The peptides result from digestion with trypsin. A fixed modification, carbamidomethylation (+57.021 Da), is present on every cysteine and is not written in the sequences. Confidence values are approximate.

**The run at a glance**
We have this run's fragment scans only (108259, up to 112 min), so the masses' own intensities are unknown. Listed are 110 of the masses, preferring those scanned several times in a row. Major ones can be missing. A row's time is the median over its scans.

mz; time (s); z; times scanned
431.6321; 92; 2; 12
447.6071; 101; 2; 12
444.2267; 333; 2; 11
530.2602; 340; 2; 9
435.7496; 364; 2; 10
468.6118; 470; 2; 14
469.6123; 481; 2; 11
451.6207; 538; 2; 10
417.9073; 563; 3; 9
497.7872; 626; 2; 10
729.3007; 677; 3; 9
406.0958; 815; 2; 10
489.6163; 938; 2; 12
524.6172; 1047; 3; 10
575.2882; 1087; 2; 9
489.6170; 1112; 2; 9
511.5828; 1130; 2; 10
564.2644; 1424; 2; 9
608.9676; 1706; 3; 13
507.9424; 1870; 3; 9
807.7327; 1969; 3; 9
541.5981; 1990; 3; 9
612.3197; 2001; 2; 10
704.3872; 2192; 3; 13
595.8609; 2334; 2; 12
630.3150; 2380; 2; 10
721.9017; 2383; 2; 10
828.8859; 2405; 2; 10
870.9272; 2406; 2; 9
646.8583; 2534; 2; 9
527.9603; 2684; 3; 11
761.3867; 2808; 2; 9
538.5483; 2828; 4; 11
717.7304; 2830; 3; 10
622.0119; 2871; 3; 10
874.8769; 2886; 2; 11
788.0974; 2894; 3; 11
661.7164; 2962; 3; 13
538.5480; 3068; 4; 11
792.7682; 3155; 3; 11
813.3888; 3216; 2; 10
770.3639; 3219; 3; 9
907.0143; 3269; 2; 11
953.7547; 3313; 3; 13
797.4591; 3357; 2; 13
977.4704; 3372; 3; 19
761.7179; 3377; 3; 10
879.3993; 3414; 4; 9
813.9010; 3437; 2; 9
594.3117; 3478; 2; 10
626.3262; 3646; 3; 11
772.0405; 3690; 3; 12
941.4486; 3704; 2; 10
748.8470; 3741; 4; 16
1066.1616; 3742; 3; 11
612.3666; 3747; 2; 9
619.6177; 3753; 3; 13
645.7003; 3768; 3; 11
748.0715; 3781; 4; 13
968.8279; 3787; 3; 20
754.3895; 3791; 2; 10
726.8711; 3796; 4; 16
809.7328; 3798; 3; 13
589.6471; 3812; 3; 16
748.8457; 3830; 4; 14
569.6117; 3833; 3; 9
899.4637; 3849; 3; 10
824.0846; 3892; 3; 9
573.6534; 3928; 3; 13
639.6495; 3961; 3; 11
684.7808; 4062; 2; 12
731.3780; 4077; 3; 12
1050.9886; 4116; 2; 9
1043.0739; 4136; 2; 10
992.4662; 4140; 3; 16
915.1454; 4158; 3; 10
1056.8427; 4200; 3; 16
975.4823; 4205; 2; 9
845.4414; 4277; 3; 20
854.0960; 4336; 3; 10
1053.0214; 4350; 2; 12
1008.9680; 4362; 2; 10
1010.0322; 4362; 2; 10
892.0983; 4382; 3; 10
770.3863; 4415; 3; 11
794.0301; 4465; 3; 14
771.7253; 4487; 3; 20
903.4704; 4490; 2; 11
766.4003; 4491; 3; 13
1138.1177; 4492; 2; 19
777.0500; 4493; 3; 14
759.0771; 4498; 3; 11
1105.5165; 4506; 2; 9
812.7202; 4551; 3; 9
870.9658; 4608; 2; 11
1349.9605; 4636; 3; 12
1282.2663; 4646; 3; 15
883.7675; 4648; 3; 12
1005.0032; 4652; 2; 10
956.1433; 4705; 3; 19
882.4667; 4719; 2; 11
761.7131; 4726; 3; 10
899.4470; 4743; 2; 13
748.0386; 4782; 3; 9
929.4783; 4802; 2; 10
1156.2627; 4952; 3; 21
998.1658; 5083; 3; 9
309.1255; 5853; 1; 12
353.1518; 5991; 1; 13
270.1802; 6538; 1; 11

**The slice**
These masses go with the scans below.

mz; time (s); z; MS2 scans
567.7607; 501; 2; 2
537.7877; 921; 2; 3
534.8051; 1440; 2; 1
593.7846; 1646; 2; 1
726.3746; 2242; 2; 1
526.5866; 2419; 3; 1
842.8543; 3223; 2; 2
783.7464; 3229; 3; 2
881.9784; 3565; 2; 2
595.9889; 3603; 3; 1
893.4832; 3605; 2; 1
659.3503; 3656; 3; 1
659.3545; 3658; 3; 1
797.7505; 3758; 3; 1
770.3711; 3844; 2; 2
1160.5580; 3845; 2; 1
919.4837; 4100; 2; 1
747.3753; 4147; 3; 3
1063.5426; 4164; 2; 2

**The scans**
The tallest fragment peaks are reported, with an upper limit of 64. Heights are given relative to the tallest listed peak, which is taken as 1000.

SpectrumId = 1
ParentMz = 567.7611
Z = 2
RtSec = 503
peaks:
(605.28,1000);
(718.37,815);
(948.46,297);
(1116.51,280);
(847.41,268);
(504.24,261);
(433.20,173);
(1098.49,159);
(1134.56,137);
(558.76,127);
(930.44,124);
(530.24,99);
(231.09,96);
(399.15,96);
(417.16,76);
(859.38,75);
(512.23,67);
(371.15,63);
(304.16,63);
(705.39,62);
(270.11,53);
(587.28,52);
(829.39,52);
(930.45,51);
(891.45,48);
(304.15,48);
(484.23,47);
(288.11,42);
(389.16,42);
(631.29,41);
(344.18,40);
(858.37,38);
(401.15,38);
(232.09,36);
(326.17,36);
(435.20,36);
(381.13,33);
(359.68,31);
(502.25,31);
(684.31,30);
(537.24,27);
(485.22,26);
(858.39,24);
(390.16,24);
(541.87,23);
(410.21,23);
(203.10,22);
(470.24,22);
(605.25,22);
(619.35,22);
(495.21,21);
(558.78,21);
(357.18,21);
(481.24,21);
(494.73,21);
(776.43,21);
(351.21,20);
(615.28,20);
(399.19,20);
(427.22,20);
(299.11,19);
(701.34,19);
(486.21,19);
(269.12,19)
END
Proposed peptide: GETELTAEER
Confidence: near certain, 99%
Identified fragments: 270.11 [b3-H2O], 288.11 [b3], 304.16 [y2], 326.17 [internal TEL-H2O], 344.18 [internal TEL], 359.68 [y6++], 389.16 [a4], 399.15 [b4-H2O], 417.16 [b4], 433.20 [y3], 502.25 [a5], 504.24 [y4], 512.23 [b5-H2O], 530.24 [b5], 558.76 [p-H2O++], 587.28 [y5-H2O], 605.28 [y5], 631.29 [b6], 684.31 [b7-H2O], 701.34 [y6-NH3], 718.37 [y6], 829.39 [y7-H2O], 847.41 [y7], 930.45 [y8-H2O], 948.46 [y8]

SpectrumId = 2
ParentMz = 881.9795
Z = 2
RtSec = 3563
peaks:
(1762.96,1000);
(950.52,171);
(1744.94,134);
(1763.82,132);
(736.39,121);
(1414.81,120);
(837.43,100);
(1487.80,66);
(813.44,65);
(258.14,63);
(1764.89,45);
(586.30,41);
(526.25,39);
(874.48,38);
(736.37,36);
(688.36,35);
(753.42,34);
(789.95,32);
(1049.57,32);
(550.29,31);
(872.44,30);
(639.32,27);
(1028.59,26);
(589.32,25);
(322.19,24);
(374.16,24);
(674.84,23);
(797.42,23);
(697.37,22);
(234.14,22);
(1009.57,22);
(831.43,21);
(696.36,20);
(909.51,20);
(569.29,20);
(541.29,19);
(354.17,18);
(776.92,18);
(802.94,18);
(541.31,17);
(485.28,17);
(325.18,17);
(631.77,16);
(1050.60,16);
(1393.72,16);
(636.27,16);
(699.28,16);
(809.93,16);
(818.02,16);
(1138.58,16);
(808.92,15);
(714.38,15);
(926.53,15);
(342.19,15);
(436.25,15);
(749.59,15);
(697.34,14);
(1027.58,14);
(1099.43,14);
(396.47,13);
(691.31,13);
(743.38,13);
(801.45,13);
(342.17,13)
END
Proposed peptide: GTVLNTQVLTPIYESK
Confidence: near certain, 99%
Identified fragments: 234.14 [y2], 485.28 [b5], 526.25 [y4], 569.29 [b6-NH3], 589.32 [y10++], 688.36 [y12-NH3++], 696.36 [b7-H2O], 697.34 [b7-NH3], 714.38 [b7], 736.39 [y6], 753.42 [y13++], 802.94 [y14++], 813.44 [b8], 837.43 [y7], 909.51 [b9-NH3], 926.53 [b9], 950.52 [y8], 1009.57 [b10-H2O], 1027.58 [b10], 1049.57 [y9], 1487.80 [y13-H2O], 1762.96 [p]

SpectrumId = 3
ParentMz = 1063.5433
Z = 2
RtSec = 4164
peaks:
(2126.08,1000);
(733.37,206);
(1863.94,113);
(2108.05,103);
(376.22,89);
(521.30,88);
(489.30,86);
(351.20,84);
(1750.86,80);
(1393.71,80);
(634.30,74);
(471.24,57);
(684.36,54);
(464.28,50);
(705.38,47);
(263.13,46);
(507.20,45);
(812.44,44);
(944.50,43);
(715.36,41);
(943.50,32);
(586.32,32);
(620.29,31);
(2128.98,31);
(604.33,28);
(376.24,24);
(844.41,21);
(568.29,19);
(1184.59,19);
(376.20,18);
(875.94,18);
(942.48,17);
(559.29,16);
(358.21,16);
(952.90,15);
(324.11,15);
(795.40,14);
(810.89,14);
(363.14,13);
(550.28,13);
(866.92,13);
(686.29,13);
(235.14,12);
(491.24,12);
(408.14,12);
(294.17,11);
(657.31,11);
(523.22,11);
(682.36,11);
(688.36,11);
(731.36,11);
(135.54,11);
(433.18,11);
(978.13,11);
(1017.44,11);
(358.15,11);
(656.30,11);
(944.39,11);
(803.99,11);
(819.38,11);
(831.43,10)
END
Proposed peptide: YVILDEPIQNEQYGIGFK
Confidence: near certain, 99%
Identified fragments: 235.14 [a2], 263.13 [b2], 294.17 [y2], 351.20 [y3], 358.15 [internal LDE], 358.21 [b3-H2O], 376.22 [b3], 464.28 [y4], 489.30 [b4], 521.30 [y5], 586.32 [b5-H2O], 604.33 [b5], 684.36 [y6], 688.36 [y12-H2O++], 705.38 [a6], 715.36 [b6-H2O], 733.37 [b6], 795.40 [y7-NH3], 812.44 [y7], 819.38 [y14++], 866.92 [y15-H2O++], 875.94 [y15++], 943.50 [b8], 1393.71 [y12], 1750.86 [y15], 1863.94 [y16]

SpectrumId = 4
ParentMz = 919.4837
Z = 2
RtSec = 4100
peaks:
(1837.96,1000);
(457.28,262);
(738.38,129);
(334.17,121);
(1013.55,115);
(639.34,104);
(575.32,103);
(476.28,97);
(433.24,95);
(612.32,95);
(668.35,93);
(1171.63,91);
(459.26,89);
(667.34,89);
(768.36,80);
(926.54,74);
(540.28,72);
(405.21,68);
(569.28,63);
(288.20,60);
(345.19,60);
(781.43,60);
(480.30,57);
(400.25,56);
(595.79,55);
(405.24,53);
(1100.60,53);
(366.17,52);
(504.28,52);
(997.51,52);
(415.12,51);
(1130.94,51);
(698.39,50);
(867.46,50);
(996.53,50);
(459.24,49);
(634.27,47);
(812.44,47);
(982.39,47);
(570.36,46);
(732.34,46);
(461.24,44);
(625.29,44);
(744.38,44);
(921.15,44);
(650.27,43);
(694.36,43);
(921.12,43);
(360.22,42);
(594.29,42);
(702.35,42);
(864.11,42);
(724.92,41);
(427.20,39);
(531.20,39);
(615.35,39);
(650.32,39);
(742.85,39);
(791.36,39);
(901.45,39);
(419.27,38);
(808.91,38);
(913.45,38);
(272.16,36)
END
Proposed peptide: YGLVAYASSLDQIGPVGK
Confidence: near certain, 99%
Identified fragments: 400.25 [y4], 433.24 [b4], 457.28 [y5], 504.28 [b5], 570.36 [y6], 639.34 [a6], 667.34 [b6], 694.36 [y14-H2O++], 738.38 [b7], 744.38 [y15-NH3++], 926.54 [y9], 996.53 [y10-NH3], 1013.55 [y10], 1100.60 [y11], 1171.63 [y12], 1837.96 [p]

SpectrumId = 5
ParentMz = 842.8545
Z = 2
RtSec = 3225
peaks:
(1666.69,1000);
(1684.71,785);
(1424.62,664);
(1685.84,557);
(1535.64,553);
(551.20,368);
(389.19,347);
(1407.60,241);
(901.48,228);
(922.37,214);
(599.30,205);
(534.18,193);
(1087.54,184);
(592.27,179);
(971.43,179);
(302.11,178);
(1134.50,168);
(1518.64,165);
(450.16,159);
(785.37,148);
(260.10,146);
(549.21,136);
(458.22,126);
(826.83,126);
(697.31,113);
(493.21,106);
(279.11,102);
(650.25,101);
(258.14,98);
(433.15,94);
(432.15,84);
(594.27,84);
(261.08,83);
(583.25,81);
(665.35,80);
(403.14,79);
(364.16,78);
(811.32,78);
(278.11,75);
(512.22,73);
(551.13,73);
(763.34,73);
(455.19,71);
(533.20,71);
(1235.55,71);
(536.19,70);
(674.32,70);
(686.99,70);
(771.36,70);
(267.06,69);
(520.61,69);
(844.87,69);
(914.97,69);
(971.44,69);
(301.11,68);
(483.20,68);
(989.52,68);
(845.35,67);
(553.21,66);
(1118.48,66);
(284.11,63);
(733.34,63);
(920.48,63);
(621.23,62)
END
Proposed peptide: SGIMCTIHAYTGDQM
Confidence: near certain, 99%
Identified fragments: 278.11 [y2], 389.19 [b4], 432.15 [y4-H2O], 512.22 [internal CTIH], 533.20 [y5-H2O], 549.21 [b5], 551.20 [y5], 650.25 [b6], 763.34 [b7], 922.37 [y8], 971.44 [b9], 1118.48 [y10-H2O], 1134.50 [b10], 1235.55 [b11], 1407.60 [b13], 1518.64 [b14-NH3], 1535.64 [b14], 1684.71 [p]

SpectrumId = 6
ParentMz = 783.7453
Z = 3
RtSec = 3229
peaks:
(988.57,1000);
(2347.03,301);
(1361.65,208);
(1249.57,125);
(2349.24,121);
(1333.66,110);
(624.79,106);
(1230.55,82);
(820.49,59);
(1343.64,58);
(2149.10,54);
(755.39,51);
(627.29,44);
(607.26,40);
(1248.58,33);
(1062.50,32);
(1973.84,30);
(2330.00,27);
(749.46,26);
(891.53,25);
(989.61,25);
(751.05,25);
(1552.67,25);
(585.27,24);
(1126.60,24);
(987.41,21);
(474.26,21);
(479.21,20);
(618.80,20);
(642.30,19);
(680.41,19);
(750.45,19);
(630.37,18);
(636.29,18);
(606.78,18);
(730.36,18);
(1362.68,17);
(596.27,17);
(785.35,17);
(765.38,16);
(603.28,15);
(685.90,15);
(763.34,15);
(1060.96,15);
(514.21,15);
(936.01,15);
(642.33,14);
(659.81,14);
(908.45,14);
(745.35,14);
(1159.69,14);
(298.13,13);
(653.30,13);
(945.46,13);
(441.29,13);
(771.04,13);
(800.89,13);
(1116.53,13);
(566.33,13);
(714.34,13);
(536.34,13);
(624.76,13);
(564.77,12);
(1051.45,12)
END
Proposed peptide: VTDYQKPEETGLPAANVLIYK
Confidence: near certain, 99%
Identified fragments: 298.13 [b3-H2O], 479.21 [b4], 514.21 [internal PEETG], 536.34 [y4], 596.27 [b10++], 607.26 [b5], 624.79 [b11++], 627.29 [internal PEETGL], 630.37 [y12++], 749.46 [y6], 765.38 [b14++], 800.89 [b15++], 820.49 [y7], 891.53 [y8], 936.01 [y17++], 988.57 [y9], 1230.55 [b11-H2O], 1248.58 [b11], 1333.66 [a12], 1343.64 [b12-H2O], 1361.65 [b12], 2149.10 [y19]

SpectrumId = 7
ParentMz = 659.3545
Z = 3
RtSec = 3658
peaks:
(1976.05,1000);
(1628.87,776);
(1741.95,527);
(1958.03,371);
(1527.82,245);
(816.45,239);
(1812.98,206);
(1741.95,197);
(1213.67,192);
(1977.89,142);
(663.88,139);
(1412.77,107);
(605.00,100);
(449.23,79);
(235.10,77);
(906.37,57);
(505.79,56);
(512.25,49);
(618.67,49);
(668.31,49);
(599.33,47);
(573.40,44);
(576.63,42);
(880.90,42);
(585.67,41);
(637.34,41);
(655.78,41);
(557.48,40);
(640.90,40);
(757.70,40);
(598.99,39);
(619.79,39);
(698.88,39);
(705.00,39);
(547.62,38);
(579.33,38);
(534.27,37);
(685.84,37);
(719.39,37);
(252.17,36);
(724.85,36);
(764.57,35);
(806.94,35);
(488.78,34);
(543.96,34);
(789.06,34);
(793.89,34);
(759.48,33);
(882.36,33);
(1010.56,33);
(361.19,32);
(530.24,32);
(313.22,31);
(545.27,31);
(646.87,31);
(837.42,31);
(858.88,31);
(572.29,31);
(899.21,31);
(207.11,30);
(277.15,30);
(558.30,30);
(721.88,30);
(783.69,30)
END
Proposed peptide: YALTNSLGFGGHNASLLIK
Confidence: very likely, 90%
Identified fragments: 235.10 [b2], 449.23 [b4], 545.27 [b5-H2O], 573.40 [y5], 605.00 [y18+++], 663.88 [y13++], 698.88 [y14-NH3++], 793.89 [b16-NH3++], 1213.67 [y12], 1527.82 [y15], 1628.87 [y16], 1741.95 [y17], 1812.98 [y18], 1976.05 [p]

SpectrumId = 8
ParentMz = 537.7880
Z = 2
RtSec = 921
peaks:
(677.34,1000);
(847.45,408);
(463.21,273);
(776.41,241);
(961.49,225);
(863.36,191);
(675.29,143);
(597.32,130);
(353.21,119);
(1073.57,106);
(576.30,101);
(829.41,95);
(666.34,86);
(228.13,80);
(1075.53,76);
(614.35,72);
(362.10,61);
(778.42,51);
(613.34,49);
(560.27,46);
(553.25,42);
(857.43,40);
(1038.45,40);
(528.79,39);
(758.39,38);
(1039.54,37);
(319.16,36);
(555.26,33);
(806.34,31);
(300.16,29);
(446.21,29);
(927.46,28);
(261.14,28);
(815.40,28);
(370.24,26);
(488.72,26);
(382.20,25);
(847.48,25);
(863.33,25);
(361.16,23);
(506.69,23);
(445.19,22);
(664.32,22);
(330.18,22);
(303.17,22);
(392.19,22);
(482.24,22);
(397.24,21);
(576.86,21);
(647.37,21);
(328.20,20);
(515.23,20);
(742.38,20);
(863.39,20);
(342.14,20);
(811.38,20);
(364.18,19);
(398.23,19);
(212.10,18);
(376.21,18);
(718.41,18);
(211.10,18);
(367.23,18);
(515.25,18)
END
Proposed peptide: INAVTIGSGDK
Confidence: near certain, 99%
Identified fragments: 211.10 [b2-NH3], 228.13 [b2], 319.16 [y3], 398.23 [b4], 445.19 [y5-H2O], 463.21 [y5], 528.79 [p-H2O++], 576.30 [y6], 677.34 [y7], 758.39 [y8-H2O], 776.41 [y8], 847.45 [y9], 961.49 [y10]

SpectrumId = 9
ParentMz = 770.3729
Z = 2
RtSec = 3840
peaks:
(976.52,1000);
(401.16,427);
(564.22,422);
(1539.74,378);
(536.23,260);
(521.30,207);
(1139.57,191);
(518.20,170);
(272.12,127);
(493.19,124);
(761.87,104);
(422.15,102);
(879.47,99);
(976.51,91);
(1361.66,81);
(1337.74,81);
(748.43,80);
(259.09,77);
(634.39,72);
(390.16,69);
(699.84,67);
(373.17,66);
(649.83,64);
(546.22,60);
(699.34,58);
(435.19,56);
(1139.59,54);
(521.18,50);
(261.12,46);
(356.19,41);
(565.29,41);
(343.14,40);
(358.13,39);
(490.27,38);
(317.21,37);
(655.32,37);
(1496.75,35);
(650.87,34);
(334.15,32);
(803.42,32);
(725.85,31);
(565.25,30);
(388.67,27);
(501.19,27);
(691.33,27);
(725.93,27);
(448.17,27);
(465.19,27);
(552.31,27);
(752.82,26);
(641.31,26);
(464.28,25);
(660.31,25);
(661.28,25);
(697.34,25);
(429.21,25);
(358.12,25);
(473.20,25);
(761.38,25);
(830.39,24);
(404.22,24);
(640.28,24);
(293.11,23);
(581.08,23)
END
Proposed peptide: AAEEYPMNLGFLGK
Confidence: near certain, 99%
Identified fragments: 261.12 [internal YP], 272.12 [b3], 293.11 [internal EY], 317.21 [y3], 373.17 [a4], 401.16 [b4], 422.15 [internal EEY], 464.28 [y4], 493.19 [internal AEEY], 521.30 [y5], 536.23 [a5], 546.22 [b5-H2O], 564.22 [b5], 634.39 [y6], 661.28 [b6], 699.34 [y12++], 699.84 [y12++ iso1], 725.85 [y13-H2O++], 748.43 [y7], 761.38 [p-H2O++], 761.87 [p-NH3++], 879.47 [y8], 976.52 [y9], 1139.59 [y10], 1539.74 [p]

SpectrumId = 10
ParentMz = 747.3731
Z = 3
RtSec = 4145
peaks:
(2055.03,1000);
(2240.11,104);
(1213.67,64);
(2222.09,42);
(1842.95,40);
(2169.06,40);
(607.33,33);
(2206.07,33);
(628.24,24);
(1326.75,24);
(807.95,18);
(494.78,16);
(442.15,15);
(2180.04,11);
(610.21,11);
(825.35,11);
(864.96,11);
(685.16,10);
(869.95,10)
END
Proposed peptide: ANPDNDWTLPQDIVDKTIGK
Confidence: very likely, 90%
Identified fragments: 442.15 [internal PDND], 494.78 [y9++], 607.33 [y11++], 610.21 [b6-NH3], 864.96 [y15++], 1213.67 [y11], 1326.75 [y12], 1842.95 [y16], 2055.03 [y18], 2169.06 [y19]

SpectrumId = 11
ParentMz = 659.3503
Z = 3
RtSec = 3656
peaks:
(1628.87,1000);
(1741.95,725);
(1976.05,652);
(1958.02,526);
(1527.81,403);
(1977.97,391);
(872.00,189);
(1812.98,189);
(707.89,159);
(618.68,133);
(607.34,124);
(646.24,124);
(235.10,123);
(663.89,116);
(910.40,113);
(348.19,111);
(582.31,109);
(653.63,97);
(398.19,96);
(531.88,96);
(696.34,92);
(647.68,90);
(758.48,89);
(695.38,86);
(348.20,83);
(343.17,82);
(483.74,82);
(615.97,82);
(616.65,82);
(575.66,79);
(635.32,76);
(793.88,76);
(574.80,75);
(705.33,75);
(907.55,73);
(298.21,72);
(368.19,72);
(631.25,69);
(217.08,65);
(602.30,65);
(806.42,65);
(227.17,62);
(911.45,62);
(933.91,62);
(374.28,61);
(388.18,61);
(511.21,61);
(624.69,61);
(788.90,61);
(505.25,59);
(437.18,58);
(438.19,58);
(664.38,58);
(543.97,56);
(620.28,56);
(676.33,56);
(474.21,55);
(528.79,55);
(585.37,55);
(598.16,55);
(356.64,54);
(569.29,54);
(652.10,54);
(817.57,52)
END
The same precursor as scan 7 and at about the same time. Recurring here: scan 7's y13++, y15, y16, y17 and y18.
Proposed peptide: YALTNSLGFGGHNASLLIK
Confidence: very likely, 90%
Identified fragments: 348.19 [b3], 607.34 [y12++], 663.89 [y13++], 758.48 [y7], 793.88 [b16-NH3++], 806.42 [y16-NH3++], 1527.81 [y15], 1628.87 [y16], 1741.95 [y17], 1812.98 [y18], 1976.05 [p]

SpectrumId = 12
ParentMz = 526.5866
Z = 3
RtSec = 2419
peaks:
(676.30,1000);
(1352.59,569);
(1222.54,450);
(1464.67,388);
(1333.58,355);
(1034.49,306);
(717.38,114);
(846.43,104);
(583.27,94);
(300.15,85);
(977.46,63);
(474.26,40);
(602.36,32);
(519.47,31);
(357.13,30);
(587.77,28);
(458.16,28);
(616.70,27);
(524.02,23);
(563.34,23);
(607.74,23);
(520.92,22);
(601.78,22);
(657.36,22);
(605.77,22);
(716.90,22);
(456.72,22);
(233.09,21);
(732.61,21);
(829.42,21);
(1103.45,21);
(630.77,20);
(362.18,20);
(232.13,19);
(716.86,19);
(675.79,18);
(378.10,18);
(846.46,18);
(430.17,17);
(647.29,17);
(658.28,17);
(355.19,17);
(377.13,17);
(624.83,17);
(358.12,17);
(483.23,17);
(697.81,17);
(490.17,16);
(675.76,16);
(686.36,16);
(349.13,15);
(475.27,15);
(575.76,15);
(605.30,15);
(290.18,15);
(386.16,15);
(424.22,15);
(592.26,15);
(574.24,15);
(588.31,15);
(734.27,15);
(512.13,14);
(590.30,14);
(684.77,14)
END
Proposed peptide: LLEGMGMEDKIEGR
Confidence: near certain, 99%
Identified fragments: 520.92 [p-NH3+++], 583.27 [y10++], 602.36 [y5], 676.30 [y12++], 717.38 [y6], 846.43 [y7], 977.46 [y8], 1034.49 [y9], 1222.54 [y11], 1333.58 [y12-H2O], 1464.67 [y13]

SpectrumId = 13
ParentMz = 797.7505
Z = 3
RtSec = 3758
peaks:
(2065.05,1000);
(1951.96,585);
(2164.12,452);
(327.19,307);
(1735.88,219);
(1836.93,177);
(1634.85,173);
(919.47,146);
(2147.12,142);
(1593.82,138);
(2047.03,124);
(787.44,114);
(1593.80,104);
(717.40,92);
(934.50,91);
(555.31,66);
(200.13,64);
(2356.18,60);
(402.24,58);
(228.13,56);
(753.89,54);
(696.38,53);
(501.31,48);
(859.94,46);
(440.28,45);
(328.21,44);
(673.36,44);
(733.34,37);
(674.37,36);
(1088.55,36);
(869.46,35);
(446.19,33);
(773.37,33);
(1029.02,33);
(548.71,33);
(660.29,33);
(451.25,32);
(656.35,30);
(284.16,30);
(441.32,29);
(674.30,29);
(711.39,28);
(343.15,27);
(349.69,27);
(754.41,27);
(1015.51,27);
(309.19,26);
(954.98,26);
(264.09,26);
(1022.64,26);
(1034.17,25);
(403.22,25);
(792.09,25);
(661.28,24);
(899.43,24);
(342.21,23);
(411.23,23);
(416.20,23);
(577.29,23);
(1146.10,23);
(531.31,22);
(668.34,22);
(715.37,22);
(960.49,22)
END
Proposed peptide: NLVLDTTGADVKETFANTVQVR
Confidence: near certain, 99%
Identified fragments: 200.13 [a2], 228.13 [b2], 309.19 [b3-H2O], 327.19 [b3], 349.69 [y6-H2O++], 402.24 [y3], 440.28 [b4], 501.31 [y4], 555.31 [b5], 656.35 [b6], 696.38 [y12++], 753.89 [y13++], 787.44 [y7], 792.09 [p-NH3+++], 859.94 [y16-NH3++], 934.50 [y8], 1634.85 [y15], 1735.88 [y16], 1836.93 [y17], 1951.96 [y18], 2047.03 [y19-H2O], 2065.05 [y19], 2147.12 [y20-NH3], 2164.12 [y20]

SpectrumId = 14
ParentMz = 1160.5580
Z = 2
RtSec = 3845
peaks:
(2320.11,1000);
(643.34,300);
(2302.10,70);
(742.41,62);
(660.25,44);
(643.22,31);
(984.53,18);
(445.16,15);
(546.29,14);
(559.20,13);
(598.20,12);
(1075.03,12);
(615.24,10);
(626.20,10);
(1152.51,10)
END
Proposed peptide: GNTGDNTPAMIYTEIVPGDQVK
Confidence: very likely, 90%
Identified fragments: 445.16 [b5], 546.29 [y5], 559.20 [b6], 643.22 [b7-NH3], 643.34 [y6], 660.25 [b7], 742.41 [y7], 984.53 [y9], 1075.03 [y20++], 2320.11 [p]

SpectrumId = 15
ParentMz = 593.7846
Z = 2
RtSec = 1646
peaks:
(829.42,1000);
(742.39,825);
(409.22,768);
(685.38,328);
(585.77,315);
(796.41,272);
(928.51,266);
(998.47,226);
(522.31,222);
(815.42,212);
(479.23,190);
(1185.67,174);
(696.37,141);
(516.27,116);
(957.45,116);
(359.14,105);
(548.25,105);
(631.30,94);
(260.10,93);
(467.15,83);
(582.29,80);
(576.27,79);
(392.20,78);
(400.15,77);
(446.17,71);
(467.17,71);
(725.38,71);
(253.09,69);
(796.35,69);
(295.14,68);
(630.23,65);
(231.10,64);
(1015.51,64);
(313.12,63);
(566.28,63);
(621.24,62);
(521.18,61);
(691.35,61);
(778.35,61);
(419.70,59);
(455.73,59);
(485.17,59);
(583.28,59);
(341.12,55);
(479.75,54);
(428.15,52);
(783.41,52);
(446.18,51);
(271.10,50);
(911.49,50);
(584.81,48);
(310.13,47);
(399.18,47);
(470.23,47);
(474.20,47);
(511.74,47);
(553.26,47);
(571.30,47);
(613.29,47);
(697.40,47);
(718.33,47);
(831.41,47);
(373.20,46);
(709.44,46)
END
Proposed peptide: GNWSGYLPHR
Confidence: near certain, 99%
Identified fragments: 341.12 [b3-NH3], 392.20 [y3-NH3], 409.22 [y3], 428.15 [b4-NH3], 485.17 [b5-NH3], 522.31 [y4], 685.38 [y5], 725.38 [y6-NH3], 742.39 [y6], 778.35 [b7], 829.42 [y7], 998.47 [y8-NH3], 1015.51 [y8]

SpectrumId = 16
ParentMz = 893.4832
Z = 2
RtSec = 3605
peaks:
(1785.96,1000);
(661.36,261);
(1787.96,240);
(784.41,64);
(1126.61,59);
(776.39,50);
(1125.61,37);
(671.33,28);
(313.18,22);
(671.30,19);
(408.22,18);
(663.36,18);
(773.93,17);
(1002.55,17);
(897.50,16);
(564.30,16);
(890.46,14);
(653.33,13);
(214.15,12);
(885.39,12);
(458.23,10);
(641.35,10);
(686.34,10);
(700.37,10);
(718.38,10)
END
Proposed peptide: AGIADDKIILDPGVGFGK
Confidence: near certain, 99%
Identified fragments: 313.18 [b4], 408.22 [y4], 458.23 [internal PGVGF], 564.30 [y6], 661.36 [y7], 671.33 [b7], 718.38 [b15++], 776.39 [y8], 784.41 [b8], 897.50 [b9], 1002.55 [y10], 1125.61 [b11], 1785.96 [p]

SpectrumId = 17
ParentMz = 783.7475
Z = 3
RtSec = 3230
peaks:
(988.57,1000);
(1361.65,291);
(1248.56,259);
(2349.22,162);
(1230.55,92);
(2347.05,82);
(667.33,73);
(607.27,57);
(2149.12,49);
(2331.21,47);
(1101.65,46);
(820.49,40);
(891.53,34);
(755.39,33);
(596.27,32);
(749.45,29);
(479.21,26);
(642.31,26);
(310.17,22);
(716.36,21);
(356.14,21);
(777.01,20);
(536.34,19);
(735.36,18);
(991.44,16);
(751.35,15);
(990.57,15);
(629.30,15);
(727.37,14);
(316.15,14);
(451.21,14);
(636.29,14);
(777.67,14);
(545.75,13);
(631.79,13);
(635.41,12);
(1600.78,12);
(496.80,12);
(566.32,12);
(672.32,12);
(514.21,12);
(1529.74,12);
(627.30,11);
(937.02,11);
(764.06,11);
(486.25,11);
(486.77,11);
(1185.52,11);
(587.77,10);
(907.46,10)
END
Same precursor as scan 6 and at about the same time. The peaks in common include scan 6's b11, b12, y4, y6, y7, y8, y9 and y19.
Proposed peptide: VTDYQKPEETGLPAANVLIYK
Confidence: near certain, 99%
Identified fragments: 310.17 [y2], 316.15 [b3], 356.14 [internal PEE], 451.21 [a4], 479.21 [b4], 514.21 [internal PEETG], 536.34 [y4], 545.75 [b9++], 566.32 [internal PAANVL], 587.77 [b10-NH3++], 596.27 [b10++], 607.27 [b5], 635.41 [y5], 672.32 [b12-H2O++], 735.36 [b6], 749.45 [y6], 820.49 [y7], 891.53 [y8], 907.46 [b17++], 988.57 [y9], 1101.65 [y10], 1230.55 [b11-H2O], 1248.56 [b11], 1361.65 [b12], 1529.74 [b14], 1600.78 [b15], 2149.12 [y19], 2349.22 [p]

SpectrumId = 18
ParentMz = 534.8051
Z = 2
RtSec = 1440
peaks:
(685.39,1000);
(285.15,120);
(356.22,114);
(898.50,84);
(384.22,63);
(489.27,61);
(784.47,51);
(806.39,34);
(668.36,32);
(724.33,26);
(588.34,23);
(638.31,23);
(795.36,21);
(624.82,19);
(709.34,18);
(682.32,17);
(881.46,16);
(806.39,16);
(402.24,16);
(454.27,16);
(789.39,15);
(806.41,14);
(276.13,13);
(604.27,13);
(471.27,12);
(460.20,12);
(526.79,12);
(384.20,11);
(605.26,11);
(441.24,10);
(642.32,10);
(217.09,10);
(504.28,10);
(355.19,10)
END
Proposed peptide: NLGVTNVPVR
Confidence: long shot, 35%
Identified fragments: 285.15 [b3], 384.22 [b4], 668.36 [y6-NH3], 685.39 [y6], 784.47 [y7]

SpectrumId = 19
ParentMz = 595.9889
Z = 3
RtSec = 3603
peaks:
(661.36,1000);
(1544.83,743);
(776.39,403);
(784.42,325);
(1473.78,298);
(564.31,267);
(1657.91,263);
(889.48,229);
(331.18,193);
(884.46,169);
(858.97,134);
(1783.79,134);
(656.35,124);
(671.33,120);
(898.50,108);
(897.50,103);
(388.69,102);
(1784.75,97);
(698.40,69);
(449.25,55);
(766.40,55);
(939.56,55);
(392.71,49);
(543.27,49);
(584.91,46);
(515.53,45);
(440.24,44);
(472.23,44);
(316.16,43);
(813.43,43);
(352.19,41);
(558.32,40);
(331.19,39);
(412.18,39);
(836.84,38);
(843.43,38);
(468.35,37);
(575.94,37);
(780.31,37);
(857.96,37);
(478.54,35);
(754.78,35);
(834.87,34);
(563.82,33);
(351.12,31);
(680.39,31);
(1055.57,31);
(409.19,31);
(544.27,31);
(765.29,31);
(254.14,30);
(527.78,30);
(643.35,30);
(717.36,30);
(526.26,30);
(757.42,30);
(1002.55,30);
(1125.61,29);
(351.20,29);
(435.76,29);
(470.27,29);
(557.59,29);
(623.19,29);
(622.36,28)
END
Same neutral mass as scan 16, at another charge and at about the same time. The peaks in common include that scan's b7, b8, b9, b11, y6, y7, y8 and y10.
Proposed peptide: AGIADDKIILDPGVGFGK
Confidence: near certain, 99%
Identified fragments: 331.18 [y7++], 351.20 [y3], 388.69 [y8++], 392.71 [b8++], 440.24 [b9-H2O++], 449.25 [b9++], 468.35 [internal KIIL], 472.23 [internal DDKI], 558.32 [y11++], 564.31 [y6], 622.36 [y12++], 661.36 [y7], 671.33 [b7], 766.40 [b8-H2O], 776.39 [y8], 784.42 [b8], 857.96 [y17++], 889.48 [y9], 897.50 [b9], 898.50 [b9 iso1], 1002.55 [y10], 1125.61 [b11], 1473.78 [y14], 1544.83 [y15], 1657.91 [y16]

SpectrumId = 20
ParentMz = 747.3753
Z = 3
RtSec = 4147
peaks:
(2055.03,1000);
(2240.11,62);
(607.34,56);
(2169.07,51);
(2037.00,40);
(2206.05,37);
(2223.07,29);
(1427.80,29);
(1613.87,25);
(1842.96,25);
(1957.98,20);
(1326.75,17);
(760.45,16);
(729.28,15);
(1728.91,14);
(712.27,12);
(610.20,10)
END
The same precursor as scan 10 and at about the same time. Recurring here: scan 10's y11++, y12, y16, y18 and y19.
Proposed peptide: ANPDNDWTLPQDIVDKTIGK
Confidence: near certain, 99%
Identified fragments: 607.34 [y11++], 610.20 [b6-NH3], 729.28 [internal PDNDWT], 760.45 [y7], 1326.75 [y12], 1427.80 [y13], 1613.87 [y14], 1728.91 [y15], 1842.96 [y16], 1957.98 [y17], 2037.00 [b18], 2055.03 [y18], 2169.07 [y19], 2240.11 [p]

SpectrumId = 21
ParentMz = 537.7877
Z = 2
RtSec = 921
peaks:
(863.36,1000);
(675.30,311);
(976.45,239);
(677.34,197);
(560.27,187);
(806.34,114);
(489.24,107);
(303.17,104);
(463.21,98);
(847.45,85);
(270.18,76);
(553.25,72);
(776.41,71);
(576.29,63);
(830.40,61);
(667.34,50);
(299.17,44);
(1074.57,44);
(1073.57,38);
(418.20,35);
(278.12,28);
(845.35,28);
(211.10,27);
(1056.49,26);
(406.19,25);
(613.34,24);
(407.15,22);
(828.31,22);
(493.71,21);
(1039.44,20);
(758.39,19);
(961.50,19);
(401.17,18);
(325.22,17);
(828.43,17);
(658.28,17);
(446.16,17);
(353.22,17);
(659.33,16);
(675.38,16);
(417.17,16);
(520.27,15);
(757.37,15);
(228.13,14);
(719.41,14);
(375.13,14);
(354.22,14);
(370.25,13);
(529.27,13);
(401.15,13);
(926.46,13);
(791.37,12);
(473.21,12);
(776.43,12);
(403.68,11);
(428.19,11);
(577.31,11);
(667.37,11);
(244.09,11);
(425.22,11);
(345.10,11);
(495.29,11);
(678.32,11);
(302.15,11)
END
The same precursor as scan 8 and at about the same time. The peaks in common include scan 8's b2, y5, y6, y7, y8, y9 and y10.
Proposed peptide: INAVTIGSGDK
Confidence: near certain, 99%
Identified fragments: 211.10 [b2-NH3], 228.13 [b2], 299.17 [b3], 406.19 [y4], 463.21 [y5], 529.27 [p-NH3++], 576.29 [y6], 659.33 [y7-H2O], 677.34 [y7], 758.39 [y8-H2O], 776.41 [y8], 847.45 [y9], 961.50 [y10], 1074.57 [p]
Probable co-eluting peptide: VIGMDAADQR/2 at m/z 538.26, with 418.20 [y3], 489.24 [y4], 560.27 [y5], 675.30 [y6], 806.34 [y7], 863.36 [y8], 976.45 [y9]

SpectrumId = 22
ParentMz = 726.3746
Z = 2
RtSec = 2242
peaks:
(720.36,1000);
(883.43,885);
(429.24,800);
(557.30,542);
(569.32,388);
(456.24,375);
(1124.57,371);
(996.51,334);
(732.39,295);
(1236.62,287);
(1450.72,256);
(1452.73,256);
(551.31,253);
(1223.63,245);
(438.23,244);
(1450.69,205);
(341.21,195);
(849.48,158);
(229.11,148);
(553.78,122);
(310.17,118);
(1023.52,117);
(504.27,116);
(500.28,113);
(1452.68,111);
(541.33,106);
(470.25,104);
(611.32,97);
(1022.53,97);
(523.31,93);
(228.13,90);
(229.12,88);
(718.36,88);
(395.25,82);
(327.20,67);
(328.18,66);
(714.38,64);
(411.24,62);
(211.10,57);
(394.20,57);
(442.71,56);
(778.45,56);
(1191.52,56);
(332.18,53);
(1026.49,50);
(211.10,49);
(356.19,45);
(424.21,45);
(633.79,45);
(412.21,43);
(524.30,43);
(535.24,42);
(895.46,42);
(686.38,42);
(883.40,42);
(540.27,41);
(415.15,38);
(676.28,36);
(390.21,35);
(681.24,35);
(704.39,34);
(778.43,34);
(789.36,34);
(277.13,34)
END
Proposed peptide: EVVQVYFSAPQGK
Confidence: likely, 70%
Identified fragments: 211.10 [b2-H2O], 229.12 [b2], 310.17 [b3-H2O], 327.20 [internal VVQ], 328.18 [b3], 332.18 [y3], 412.21 [y4-NH3], 429.24 [y4], 438.23 [b4-H2O], 456.24 [b4], 500.28 [y5], 553.78 [y10-H2O++], 996.51 [y9], 1023.52 [b9], 1124.57 [y10], 1223.63 [y11]

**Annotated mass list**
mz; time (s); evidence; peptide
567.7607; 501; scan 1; GETELTAEER
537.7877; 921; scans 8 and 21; INAVTIGSGDK
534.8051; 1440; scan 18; NLGVTNVPVR (only a guess)
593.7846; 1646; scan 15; GNWSGYLPHR
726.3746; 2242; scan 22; EVVQVYFSAPQGK (uncertain)
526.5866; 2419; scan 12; LLEGMGMEDKIEGR
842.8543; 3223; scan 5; SGIMCTIHAYTGDQM
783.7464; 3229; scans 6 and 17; VTDYQKPEETGLPAANVLIYK
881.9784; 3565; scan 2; GTVLNTQVLTPIYESK
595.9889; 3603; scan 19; AGIADDKIILDPGVGFGK
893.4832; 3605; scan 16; AGIADDKIILDPGVGFGK
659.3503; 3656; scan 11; YALTNSLGFGGHNASLLIK
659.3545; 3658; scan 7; YALTNSLGFGGHNASLLIK
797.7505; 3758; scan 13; NLVLDTTGADVKETFANTVQVR
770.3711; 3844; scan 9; AAEEYPMNLGFLGK
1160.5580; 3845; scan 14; GNTGDNTPAMIYTEIVPGDQVK
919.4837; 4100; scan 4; YGLVAYASSLDQIGPVGK
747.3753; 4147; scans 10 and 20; ANPDNDWTLPQDIVDKTIGK
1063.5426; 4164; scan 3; YVILDEPIQNEQYGIGFK